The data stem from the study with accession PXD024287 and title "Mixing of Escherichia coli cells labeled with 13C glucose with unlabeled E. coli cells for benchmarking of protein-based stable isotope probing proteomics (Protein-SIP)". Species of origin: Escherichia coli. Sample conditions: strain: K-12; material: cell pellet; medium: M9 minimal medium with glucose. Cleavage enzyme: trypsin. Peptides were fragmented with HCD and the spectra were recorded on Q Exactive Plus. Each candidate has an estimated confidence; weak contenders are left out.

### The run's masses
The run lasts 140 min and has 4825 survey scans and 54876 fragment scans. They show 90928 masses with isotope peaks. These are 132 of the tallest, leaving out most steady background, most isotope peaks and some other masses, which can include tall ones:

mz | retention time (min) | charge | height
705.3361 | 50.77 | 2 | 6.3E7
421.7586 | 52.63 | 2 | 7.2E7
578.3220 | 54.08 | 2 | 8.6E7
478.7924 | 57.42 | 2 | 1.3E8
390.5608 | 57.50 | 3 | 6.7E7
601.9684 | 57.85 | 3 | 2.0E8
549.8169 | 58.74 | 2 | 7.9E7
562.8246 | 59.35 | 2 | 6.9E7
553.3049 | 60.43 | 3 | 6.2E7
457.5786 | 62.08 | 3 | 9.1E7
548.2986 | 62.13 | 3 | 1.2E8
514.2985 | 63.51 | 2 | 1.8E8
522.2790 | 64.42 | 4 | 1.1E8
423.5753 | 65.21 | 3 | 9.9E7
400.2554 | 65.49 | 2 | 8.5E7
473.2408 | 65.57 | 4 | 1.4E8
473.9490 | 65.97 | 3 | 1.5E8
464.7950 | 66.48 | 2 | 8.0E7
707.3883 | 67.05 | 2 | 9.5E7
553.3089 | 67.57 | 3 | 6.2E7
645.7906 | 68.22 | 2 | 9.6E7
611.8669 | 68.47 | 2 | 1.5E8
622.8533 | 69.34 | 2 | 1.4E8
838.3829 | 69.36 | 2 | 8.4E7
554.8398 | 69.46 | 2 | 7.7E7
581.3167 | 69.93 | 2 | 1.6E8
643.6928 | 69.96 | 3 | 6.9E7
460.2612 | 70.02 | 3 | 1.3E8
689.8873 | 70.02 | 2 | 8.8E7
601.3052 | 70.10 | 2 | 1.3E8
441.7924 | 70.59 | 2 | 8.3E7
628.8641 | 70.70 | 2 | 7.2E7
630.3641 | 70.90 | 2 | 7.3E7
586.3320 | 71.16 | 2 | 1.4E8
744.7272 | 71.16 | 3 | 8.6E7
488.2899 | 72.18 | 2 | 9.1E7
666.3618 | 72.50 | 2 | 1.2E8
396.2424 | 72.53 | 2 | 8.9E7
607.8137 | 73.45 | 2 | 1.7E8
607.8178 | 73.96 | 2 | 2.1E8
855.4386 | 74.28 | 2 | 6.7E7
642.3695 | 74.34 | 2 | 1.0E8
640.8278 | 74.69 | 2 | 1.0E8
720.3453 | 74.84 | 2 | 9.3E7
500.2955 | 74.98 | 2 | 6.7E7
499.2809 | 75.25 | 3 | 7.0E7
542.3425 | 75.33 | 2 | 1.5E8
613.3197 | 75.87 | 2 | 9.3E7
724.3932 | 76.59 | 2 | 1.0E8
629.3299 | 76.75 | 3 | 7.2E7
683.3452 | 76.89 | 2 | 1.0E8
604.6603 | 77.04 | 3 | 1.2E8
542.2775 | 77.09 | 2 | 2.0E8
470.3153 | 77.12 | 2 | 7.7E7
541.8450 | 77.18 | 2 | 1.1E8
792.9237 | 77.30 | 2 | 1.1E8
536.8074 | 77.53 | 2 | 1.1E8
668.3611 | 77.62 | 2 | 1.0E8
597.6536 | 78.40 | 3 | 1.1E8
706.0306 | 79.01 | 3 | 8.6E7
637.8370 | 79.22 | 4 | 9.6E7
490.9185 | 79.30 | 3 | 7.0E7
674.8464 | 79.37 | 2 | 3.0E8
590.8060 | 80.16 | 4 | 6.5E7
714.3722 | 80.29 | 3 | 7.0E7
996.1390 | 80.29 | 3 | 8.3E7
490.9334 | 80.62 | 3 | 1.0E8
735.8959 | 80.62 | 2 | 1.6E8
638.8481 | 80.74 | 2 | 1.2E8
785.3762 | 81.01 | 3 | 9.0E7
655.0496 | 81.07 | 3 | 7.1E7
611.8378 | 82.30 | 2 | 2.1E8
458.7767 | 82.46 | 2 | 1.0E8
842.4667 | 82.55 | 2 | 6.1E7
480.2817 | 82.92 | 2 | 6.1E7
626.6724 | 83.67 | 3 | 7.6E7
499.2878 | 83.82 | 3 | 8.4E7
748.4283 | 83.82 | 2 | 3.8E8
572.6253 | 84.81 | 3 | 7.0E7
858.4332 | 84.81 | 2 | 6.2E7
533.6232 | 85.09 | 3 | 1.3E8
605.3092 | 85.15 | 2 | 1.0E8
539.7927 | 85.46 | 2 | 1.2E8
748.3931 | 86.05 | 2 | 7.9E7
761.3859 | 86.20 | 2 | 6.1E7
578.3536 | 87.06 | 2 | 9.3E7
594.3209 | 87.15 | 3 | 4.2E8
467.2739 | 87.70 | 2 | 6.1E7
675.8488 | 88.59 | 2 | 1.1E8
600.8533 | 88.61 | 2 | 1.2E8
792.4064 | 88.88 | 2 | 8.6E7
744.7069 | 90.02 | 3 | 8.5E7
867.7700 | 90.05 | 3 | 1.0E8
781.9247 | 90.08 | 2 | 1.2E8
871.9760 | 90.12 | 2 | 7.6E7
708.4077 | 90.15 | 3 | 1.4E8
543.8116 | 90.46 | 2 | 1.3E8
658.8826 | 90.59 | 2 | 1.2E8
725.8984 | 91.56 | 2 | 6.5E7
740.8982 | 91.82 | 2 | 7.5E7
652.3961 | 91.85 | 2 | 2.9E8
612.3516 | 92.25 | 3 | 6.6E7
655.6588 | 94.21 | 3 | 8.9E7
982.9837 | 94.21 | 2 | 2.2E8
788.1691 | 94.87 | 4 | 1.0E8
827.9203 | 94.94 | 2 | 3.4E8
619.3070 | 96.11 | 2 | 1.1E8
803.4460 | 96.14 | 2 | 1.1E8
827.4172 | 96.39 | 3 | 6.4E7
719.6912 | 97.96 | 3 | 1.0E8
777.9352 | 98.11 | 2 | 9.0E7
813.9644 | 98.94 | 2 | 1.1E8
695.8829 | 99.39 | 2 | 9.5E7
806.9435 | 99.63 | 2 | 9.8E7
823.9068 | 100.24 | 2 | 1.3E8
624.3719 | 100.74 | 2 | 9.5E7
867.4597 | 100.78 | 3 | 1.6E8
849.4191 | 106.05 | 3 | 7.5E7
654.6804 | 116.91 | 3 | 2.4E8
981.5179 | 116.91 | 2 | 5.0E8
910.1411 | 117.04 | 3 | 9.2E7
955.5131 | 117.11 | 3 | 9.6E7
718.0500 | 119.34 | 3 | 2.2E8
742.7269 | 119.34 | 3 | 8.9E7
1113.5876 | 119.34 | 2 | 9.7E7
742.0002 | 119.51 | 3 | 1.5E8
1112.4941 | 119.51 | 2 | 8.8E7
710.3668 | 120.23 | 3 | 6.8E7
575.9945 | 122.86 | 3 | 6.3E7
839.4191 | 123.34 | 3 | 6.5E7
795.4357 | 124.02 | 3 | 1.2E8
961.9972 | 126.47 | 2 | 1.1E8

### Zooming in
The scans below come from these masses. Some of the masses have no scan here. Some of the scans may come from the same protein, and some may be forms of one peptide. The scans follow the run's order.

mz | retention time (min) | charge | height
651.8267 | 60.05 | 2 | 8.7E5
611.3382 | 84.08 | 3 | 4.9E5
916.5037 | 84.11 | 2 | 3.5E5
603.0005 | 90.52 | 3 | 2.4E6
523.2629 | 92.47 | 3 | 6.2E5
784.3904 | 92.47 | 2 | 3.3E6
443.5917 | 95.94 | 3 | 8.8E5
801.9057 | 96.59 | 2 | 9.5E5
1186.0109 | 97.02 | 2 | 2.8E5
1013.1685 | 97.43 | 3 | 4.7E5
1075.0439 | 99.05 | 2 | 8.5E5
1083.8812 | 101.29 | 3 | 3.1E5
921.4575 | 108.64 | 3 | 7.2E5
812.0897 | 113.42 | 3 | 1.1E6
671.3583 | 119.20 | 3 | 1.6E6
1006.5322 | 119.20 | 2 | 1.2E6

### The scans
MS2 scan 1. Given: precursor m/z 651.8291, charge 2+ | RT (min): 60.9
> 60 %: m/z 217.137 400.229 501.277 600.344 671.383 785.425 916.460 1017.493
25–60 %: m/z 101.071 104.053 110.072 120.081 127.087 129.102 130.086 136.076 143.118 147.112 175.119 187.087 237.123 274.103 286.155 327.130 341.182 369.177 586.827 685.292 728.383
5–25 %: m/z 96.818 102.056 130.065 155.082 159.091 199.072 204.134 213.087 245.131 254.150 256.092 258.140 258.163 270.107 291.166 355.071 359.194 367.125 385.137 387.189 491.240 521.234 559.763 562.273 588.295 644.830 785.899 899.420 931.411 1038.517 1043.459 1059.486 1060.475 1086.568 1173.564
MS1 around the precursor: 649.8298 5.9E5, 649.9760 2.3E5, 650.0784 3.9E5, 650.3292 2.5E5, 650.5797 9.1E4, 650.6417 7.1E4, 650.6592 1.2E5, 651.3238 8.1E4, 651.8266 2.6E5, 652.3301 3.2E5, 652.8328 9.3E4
Possible sequences: {"ESGLMNAVTPQR": 0.99}
Protein: Sulfite reductase [NADPH] hemoprotein beta-component (cysI, P17846)
Interpreted peaks: 175.12 is y(1); 400.23 is y(3); 501.28 is y(4); 600.34 is y(5); 671.38 is y(6); 785.43 is y(7); 916.46 is y(8); 1086.57 is y(10); 274.10 is b(3); 387.19 is b(4); 199.07 is b(2)-18; 256.09 is b(3)-18; 369.18 is b(4)-18; 685.29 is b(7)-18; 102.06 is a(1); 359.19 is a(4); 217.14 is internal LM-28; 245.13 is internal LM; 101.07 is imm(Q); 104.05 is imm(M)

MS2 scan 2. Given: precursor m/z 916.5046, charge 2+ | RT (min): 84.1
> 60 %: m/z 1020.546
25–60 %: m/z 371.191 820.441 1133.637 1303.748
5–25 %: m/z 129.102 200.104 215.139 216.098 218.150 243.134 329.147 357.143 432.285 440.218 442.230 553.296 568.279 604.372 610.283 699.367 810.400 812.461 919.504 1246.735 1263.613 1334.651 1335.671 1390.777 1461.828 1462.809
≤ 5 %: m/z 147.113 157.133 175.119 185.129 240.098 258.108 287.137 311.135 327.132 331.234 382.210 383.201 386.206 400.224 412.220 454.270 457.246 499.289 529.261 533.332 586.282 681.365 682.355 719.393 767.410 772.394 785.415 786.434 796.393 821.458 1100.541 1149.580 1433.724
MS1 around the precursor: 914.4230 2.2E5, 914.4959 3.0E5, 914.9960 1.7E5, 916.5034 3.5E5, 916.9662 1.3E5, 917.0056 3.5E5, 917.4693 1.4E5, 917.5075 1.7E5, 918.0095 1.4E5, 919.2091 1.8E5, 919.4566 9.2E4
Possible sequences: {"LEQASGLITVTDATTLAK": 0.99}
Protein: 3-deoxy-D-manno-octulosonic acid transferase (waaA, P0AC77)
Interpreted peaks: 147.11 is y(1); 218.15 is y(2); 331.23 is y(3); 432.29 is y(4); 533.33 is y(5); 604.37 is y(6); 719.39 is y(7); 820.44 is y(8); 919.50 is y(9); 1133.64 is y(11); 1246.74 is y(12); 1303.75 is y(13); 1390.78 is y(14); 1461.83 is y(15); 243.13 is b(2); 371.19 is b(3); 442.23 is b(4); 529.26 is b(5); 586.28 is b(6); 699.37 is b(7); 129.10 is y(1)-18; 786.43 is y(16)-18^2; 215.14 is a(2); 157.13 is internal LA-28; 185.13 is internal LA; 200.10 is internal QA; 216.10 is internal ASG; 240.10 is internal EQ-18; 258.11 is internal EQ; 287.14 is internal QAS; 311.14 is internal EQA-18; 329.15 is internal EQA

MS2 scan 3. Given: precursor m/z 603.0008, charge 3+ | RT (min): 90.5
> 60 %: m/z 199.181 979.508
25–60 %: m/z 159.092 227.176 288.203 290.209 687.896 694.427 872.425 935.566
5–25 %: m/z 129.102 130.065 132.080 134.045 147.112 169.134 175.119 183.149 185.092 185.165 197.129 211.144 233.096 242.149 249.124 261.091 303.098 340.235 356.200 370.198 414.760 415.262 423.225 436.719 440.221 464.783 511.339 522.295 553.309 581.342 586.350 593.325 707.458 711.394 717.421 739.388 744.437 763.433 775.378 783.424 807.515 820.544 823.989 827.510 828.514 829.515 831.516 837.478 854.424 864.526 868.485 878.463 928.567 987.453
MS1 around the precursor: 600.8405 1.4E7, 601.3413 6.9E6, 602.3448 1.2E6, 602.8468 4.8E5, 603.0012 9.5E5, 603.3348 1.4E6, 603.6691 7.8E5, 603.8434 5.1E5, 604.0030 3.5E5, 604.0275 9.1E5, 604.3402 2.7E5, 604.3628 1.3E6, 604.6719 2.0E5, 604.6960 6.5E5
Possible sequences: {"AGIIRPVLDPARDLWD": 0.99}
Protein: Sulfite reductase [NADPH] hemoprotein beta-component (cysI, P17846)
Interpreted peaks: 134.05 is y(1); 775.38 is y(6); 872.43 is y(7); 436.72 is y(7)^2; 987.45 is y(8); 783.42 is y(13)^2; 868.49 is y(15)^2; 242.15 is b(3); 511.34 is b(5); 707.46 is b(7); 820.54 is b(8); 935.57 is b(9); 687.90 is b(13)^2; 744.44 is b(14)^2; 837.48 is b(15)^2; 854.42 is y(7)-18; 522.30 is internal PVLDP; 553.31 is internal PARDL; 739.39 is internal PARDLW; 159.09 is imm(W)

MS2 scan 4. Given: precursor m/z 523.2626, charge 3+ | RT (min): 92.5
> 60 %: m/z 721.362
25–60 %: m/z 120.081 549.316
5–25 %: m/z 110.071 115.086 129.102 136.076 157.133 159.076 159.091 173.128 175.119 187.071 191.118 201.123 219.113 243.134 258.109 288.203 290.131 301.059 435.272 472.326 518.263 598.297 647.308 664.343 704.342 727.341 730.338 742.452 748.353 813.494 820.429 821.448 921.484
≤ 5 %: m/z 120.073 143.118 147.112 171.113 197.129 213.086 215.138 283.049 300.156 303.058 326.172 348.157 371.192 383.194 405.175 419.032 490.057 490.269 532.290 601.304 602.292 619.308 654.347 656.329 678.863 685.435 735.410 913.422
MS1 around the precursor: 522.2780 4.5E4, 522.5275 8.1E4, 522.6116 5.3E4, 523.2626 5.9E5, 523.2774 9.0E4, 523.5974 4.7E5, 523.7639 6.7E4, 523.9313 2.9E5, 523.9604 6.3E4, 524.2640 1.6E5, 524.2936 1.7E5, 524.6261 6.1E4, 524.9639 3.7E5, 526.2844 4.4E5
Possible sequences: {"FAEGLETVGDNFLR": 0.99}
Protein: 3-deoxy-manno-octulosonate cytidylyltransferase (kdsB, P04951)
Interpreted peaks: 175.12 is y(1); 288.20 is y(2); 435.27 is y(3); 549.32 is y(4); 664.34 is y(5); 721.36 is y(6); 820.43 is y(7); 921.48 is y(8); 219.11 is b(2); 348.16 is b(3); 405.18 is b(4); 518.26 is b(5); 647.31 is b(6); 748.35 is b(7); 532.29 is y(4)-17; 704.34 is y(6)-17; 730.34 is b(7)-18; 191.12 is a(2); 490.27 is a(5); 619.31 is a(6); 143.12 is internal GL-28; 159.08 is internal EG-28; 171.11 is internal GL; 173.13 is internal TV-28; 187.07 is internal EG; 201.12 is internal TV; 215.14 is internal LE-28; 243.13 is internal LE; 258.11 is internal AEG; 300.16 is internal EGL; 371.19 is internal AEGL; 120.08 is imm(F)

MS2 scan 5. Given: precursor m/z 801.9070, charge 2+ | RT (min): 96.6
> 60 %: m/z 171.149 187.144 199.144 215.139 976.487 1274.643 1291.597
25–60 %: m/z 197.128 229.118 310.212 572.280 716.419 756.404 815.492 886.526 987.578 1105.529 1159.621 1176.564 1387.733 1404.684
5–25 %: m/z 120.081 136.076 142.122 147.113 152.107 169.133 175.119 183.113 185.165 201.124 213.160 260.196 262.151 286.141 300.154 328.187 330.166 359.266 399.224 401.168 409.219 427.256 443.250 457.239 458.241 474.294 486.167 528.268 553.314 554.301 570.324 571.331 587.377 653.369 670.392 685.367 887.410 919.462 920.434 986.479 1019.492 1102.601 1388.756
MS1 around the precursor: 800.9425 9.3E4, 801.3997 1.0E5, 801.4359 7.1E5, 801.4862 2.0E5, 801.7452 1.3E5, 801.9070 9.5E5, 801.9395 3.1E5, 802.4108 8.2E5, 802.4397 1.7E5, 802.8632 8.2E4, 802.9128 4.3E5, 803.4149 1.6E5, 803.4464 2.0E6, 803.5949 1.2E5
Possible sequences: {"VVLDAEGYALYFSR": 0.90}
Protein: 3-deoxy-manno-octulosonate cytidylyltransferase (kdsB, P04951)
Interpreted peaks: 175.12 is y(1); 262.15 is y(2); 409.22 is y(3); 572.28 is y(4); 685.37 is y(5); 756.40 is y(6); 919.46 is y(7); 976.49 is y(8); 1105.53 is y(9); 1176.56 is y(10); 1291.60 is y(11); 1404.68 is y(12); 199.14 is b(2); 427.26 is b(4); 171.15 is a(2); 300.15 is internal LDA; 328.19 is internal VLD; 399.22 is internal VLDA; 120.08 is imm(F); 136.08 is imm(Y)

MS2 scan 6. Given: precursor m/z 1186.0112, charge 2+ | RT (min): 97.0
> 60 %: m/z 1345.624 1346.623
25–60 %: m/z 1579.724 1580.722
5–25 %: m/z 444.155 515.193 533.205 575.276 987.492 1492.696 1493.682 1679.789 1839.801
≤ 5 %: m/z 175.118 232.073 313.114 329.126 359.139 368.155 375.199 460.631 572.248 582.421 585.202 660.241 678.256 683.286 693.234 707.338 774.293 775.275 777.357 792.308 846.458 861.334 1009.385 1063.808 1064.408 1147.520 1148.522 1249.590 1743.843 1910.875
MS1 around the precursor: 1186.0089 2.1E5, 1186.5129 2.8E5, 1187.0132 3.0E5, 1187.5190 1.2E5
Possible sequences: {"ENSMAC(+57.02)VSFPTC(+57.02)PLAMAEAER": 0.99}
Protein: Sulfite reductase [NADPH] hemoprotein beta-component (cysI, P17846)
Interpreted peaks: 175.12 is y(1); 375.20 is y(3); 575.28 is y(5); 777.36 is y(7); 987.49 is y(9); 1147.52 is y(10); 1345.62 is y(12); 1492.70 is y(13); 1579.72 is y(14); 533.21 is b(5); 693.23 is b(6); 792.31 is b(7); 313.11 is b(3)-18; 444.16 is b(4)-18; 515.19 is b(5)-18; 774.29 is b(7)-18; 775.28 is b(7)-17; 861.33 is b(8)-18; 1009.39 is b(9)-17; 232.07 is internal AC(+57.02); 359.14 is internal PTC(+57.02); 1148.52 is y(10)+i; 1346.62 is y(12)+i; 1580.72 is y(14)+i

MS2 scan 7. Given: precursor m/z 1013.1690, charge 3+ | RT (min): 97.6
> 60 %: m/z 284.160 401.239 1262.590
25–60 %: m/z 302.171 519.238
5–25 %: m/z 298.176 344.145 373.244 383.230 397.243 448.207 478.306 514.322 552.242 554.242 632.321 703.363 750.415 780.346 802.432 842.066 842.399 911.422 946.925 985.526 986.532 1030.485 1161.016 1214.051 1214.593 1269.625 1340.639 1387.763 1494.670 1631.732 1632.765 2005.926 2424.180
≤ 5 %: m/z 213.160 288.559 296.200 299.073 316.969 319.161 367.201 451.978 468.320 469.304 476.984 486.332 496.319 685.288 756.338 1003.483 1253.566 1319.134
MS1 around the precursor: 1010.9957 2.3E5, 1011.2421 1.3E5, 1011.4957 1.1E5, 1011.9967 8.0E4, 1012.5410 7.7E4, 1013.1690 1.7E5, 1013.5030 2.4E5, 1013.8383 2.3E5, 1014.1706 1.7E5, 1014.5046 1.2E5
Possible sequences: {"TTVVIPPQNDIDLHANDMNFVAIAEN(+0.98)GK": 0.85}
Protein: Sulfite reductase [NADPH] hemoprotein beta-component (cysI, P17846)
Interpreted peaks: 319.16 is y(3); 448.21 is y(4); 519.24 is y(5); 632.32 is y(6); 703.36 is y(7); 802.43 is y(8); 1494.67 is y(14); 1631.73 is y(15); 1214.05 is y(22)^2; 1262.59 is y(23)^2; 1319.13 is y(24)^2; 302.17 is b(3); 401.24 is b(4); 514.32 is b(5); 1253.57 is y(23)-18^2; 284.16 is b(3)-18; 383.23 is b(4)-18; 496.32 is b(5)-18; 373.24 is a(4); 213.16 is internal VI; 344.15 is internal DID; 552.24 is internal PPQND

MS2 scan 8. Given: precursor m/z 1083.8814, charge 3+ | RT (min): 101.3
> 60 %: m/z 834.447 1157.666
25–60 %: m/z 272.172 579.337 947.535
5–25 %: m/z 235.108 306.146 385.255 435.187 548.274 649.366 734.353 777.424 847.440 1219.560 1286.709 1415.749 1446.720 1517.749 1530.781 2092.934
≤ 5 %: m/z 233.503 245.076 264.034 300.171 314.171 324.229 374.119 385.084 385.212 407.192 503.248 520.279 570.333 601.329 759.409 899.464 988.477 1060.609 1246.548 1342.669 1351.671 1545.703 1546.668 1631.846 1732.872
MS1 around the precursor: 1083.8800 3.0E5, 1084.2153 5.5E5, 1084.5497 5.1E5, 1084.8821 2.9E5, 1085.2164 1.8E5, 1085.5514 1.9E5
Possible sequences: {"AYAEIWLDQEKVATTDEEPILGQTYLPR": 0.99}
Protein: Sulfite reductase [NADPH] hemoprotein beta-component (cysI, P17846)
Interpreted peaks: 272.17 is y(2); 385.26 is y(3); 649.37 is y(5); 777.42 is y(6); 834.45 is y(7); 947.54 is y(8); 1060.61 is y(9); 1157.67 is y(10); 579.34 is y(10)^2; 1286.71 is y(11); 1415.75 is y(12); 1530.78 is y(13); 1631.85 is y(14); 1732.87 is y(15); 235.11 is b(2); 306.15 is b(3); 435.19 is b(4); 548.27 is b(5); 734.35 is b(6); 847.44 is b(7); 1219.56 is b(10); 1446.72 is b(12); 1517.75 is b(13); 1351.67 is b(24)^2; 759.41 is y(6)-18; 570.33 is y(10)-18^2; 1342.67 is b(24)-18^2; 407.19 is a(4); 520.28 is a(5); 245.08 is internal DE; 300.17 is internal IW; 314.17 is internal AEI; 324.23 is internal PIL; 374.12 is internal DEE

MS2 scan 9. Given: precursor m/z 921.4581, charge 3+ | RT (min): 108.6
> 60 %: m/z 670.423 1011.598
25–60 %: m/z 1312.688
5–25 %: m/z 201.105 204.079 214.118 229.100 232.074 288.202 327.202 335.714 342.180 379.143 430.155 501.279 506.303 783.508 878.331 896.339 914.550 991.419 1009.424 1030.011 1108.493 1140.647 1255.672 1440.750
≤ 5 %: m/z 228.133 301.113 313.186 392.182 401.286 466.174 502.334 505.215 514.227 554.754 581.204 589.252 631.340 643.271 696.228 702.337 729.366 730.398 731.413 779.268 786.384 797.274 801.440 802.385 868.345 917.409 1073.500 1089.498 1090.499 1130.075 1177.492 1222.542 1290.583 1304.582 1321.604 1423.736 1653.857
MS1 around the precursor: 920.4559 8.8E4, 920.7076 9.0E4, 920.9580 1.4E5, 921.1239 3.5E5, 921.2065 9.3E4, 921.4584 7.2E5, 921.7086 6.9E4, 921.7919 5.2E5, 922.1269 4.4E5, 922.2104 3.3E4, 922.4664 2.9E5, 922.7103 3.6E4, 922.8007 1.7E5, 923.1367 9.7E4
Possible sequences: {"C(+57.02)AFSDDTVIVNVQGDEPMIPATIIR selected as M+1": 0.99}
Protein: 3-deoxy-manno-octulosonate cytidylyltransferase (kdsB, P04951)
Interpreted peaks: 288.20 is y(2); 401.29 is y(3); 502.33 is y(4); 670.42 is y(6); 335.71 is y(6)^2; 783.51 is y(7); 914.55 is y(8); 1011.60 is y(9); 506.30 is y(9)^2; 1140.65 is y(10); 1255.67 is y(11); 1312.69 is y(12); 1440.75 is y(13); 1653.86 is y(15); 232.07 is b(2); 379.14 is b(3); 466.17 is b(4); 581.20 is b(5); 696.23 is b(6); 797.27 is b(7); 896.34 is b(8); 1009.42 is b(9); 1108.49 is b(10); 1222.54 is b(11); 1321.60 is b(12); 327.20 is y(6)-17^2; 779.27 is b(7)-18; 878.33 is b(8)-18; 991.42 is b(9)-18; 1304.58 is b(12)-17; 204.08 is a(2); 868.35 is a(8); 201.11 is internal PM-28; 214.12 is internal VN; 228.13 is internal VQ; 229.10 is internal PM; 301.11 is internal QGD; 313.19 is internal VNV; 430.16 is internal QGDE

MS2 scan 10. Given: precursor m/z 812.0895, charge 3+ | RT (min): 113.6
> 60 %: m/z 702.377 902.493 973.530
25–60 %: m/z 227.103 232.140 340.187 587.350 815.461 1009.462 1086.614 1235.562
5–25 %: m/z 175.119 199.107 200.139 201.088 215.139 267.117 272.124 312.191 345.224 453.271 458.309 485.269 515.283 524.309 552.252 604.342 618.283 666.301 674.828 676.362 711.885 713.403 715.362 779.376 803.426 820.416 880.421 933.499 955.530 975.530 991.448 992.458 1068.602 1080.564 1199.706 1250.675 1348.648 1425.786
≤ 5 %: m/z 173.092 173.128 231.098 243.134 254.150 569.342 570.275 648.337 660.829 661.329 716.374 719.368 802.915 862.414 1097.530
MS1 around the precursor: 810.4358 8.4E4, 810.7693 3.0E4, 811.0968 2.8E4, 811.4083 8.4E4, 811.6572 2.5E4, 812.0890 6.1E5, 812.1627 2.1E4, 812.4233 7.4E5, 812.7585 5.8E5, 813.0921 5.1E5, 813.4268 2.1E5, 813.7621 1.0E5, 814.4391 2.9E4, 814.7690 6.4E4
Possible sequences: {"MYKENITEPEILASLDELIGR": 0.99}
Protein: Sulfite reductase [NADPH] hemoprotein beta-component (cysI, P17846)
Interpreted peaks: 175.12 is y(1); 232.14 is y(2); 345.22 is y(3); 458.31 is y(4); 587.35 is y(5); 702.38 is y(6); 815.46 is y(7); 902.49 is y(8); 973.53 is y(9); 1086.61 is y(10); 1199.71 is y(11); 1425.79 is y(13); 713.40 is y(13)^2; 552.25 is b(4); 779.38 is b(6); 880.42 is b(7); 1009.46 is b(8); 1235.56 is b(10); 618.28 is b(10)^2; 1348.65 is b(11); 674.83 is b(11)^2; 569.34 is y(5)-18; 1068.60 is y(10)-18; 933.50 is y(17)-17^2; 862.41 is b(7)-18; 991.45 is b(8)-18; 267.12 is a(2); 199.11 is internal EP-28; 215.14 is internal IT; 227.10 is internal EP; 231.10 is internal TE; 243.13 is internal EI; 340.19 is internal PEI; 453.27 is internal PEIL; 485.27 is internal KENI; 524.31 is internal PEILA; 992.46 is b(8)-18+i

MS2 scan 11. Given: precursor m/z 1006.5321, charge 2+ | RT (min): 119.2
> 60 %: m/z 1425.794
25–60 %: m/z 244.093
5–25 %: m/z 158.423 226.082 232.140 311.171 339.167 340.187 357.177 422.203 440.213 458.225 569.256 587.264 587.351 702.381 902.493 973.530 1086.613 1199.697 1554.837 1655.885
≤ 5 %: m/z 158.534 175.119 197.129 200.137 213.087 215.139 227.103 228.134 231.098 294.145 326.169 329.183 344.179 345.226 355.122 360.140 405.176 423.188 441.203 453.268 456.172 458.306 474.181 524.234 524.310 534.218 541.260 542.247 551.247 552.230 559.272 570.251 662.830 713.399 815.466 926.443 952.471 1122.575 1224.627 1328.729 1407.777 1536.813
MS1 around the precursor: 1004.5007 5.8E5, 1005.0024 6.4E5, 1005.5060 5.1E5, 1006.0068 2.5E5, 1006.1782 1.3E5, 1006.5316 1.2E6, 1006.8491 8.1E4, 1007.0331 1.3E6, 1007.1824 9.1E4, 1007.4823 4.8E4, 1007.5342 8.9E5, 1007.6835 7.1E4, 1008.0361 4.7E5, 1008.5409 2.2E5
Relative to scan 10, this peptide measures about 422.20 Da lighter. Shared peaks include scan 10's y(6), y(7), y(8), y(9), y(10), y(11), y(13) and y(13)^2. Shifted by that mass: scan 10's b(6) to 357.18 (b(3) here), b(7) to 458.23 (b(4) here), b(8) to 587.26 (b(5) here), b(11) to 926.44 (b(8) here).
Possible sequences: {"ENITEPEILASLDELIGR": 0.99}
Protein: Sulfite reductase [NADPH] hemoprotein beta-component (cysI, P17846)
Interpreted peaks: 175.12 is y(1); 232.14 is y(2); 345.23 is y(3); 458.31 is y(4); 587.35 is y(5); 702.38 is y(6); 815.47 is y(7); 902.49 is y(8); 973.53 is y(9); 1086.61 is y(10); 1199.70 is y(11); 1328.73 is y(12); 1425.79 is y(13); 713.40 is y(13)^2; 1554.84 is y(14); 1655.89 is y(15); 244.09 is b(2); 357.18 is b(3); 458.23 is b(4); 587.26 is b(5); 926.44 is b(8); 1407.78 is y(13)-18; 1536.81 is y(14)-18; 226.08 is b(2)-18; 339.17 is b(3)-18; 440.21 is b(4)-18; 569.26 is b(5)-18; 329.18 is a(3); 559.27 is a(5); 197.13 is internal IT-18; 200.14 is internal NI-28; 213.09 is internal TE-18; 215.14 is internal IT; 227.10 is internal EP; 228.13 is internal NI; 231.10 is internal TE; 326.17 is internal ITE-18; 340.19 is internal PEI; 344.18 is internal ITE; 453.27 is internal PEIL; 524.31 is internal PEILA

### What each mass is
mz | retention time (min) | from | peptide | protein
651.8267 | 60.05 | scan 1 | ESGLMNAVTPQR | cysI
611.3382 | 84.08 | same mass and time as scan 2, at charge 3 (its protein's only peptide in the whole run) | LEQASGLITVTDATTLAK | waaA (rests on one peptide)
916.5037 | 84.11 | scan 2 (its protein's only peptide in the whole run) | LEQASGLITVTDATTLAK | waaA (rests on one peptide)
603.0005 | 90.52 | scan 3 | AGIIRPVLDPARDLWD | cysI
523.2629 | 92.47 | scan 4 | FAEGLETVGDNFLR | kdsB
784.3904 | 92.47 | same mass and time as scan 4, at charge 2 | FAEGLETVGDNFLR | kdsB
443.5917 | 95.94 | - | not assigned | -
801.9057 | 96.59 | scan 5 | VVLDAEGYALYFSR | kdsB
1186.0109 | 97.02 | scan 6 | ENSMAC(+57.02)VSFPTC(+57.02)PLAMAEAER | cysI
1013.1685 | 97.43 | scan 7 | TTVVIPPQNDIDLHANDMNFVAIAEN(+0.98)GK | cysI
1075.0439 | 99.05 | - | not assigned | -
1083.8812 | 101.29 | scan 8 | AYAEIWLDQEKVATTDEEPILGQTYLPR | cysI
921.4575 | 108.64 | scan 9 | C(+57.02)AFSDDTVIVNVQGDEPMIPATIIR selected as M+1 | kdsB
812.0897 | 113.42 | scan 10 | MYKENITEPEILASLDELIGR | cysI
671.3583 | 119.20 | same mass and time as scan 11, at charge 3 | ENITEPEILASLDELIGR | cysI
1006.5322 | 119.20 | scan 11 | ENITEPEILASLDELIGR | cysI

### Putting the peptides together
- Scans 1, 3, 6, 7, 8, 10 and 11: 7 peptides of Sulfite reductase [NADPH] hemoprotein beta-component (cysI, P17846). These scans cover residues 187-214, 218-245, 417-449, 517-537 and 555-570 of its 570 residues.
- Scans 4, 5 and 9: 3 peptides of 3-deoxy-manno-octulosonate cytidylyltransferase (kdsB, P04951). These scans cover residues 86-110, 144-157 and 167-180 of its 248 residues.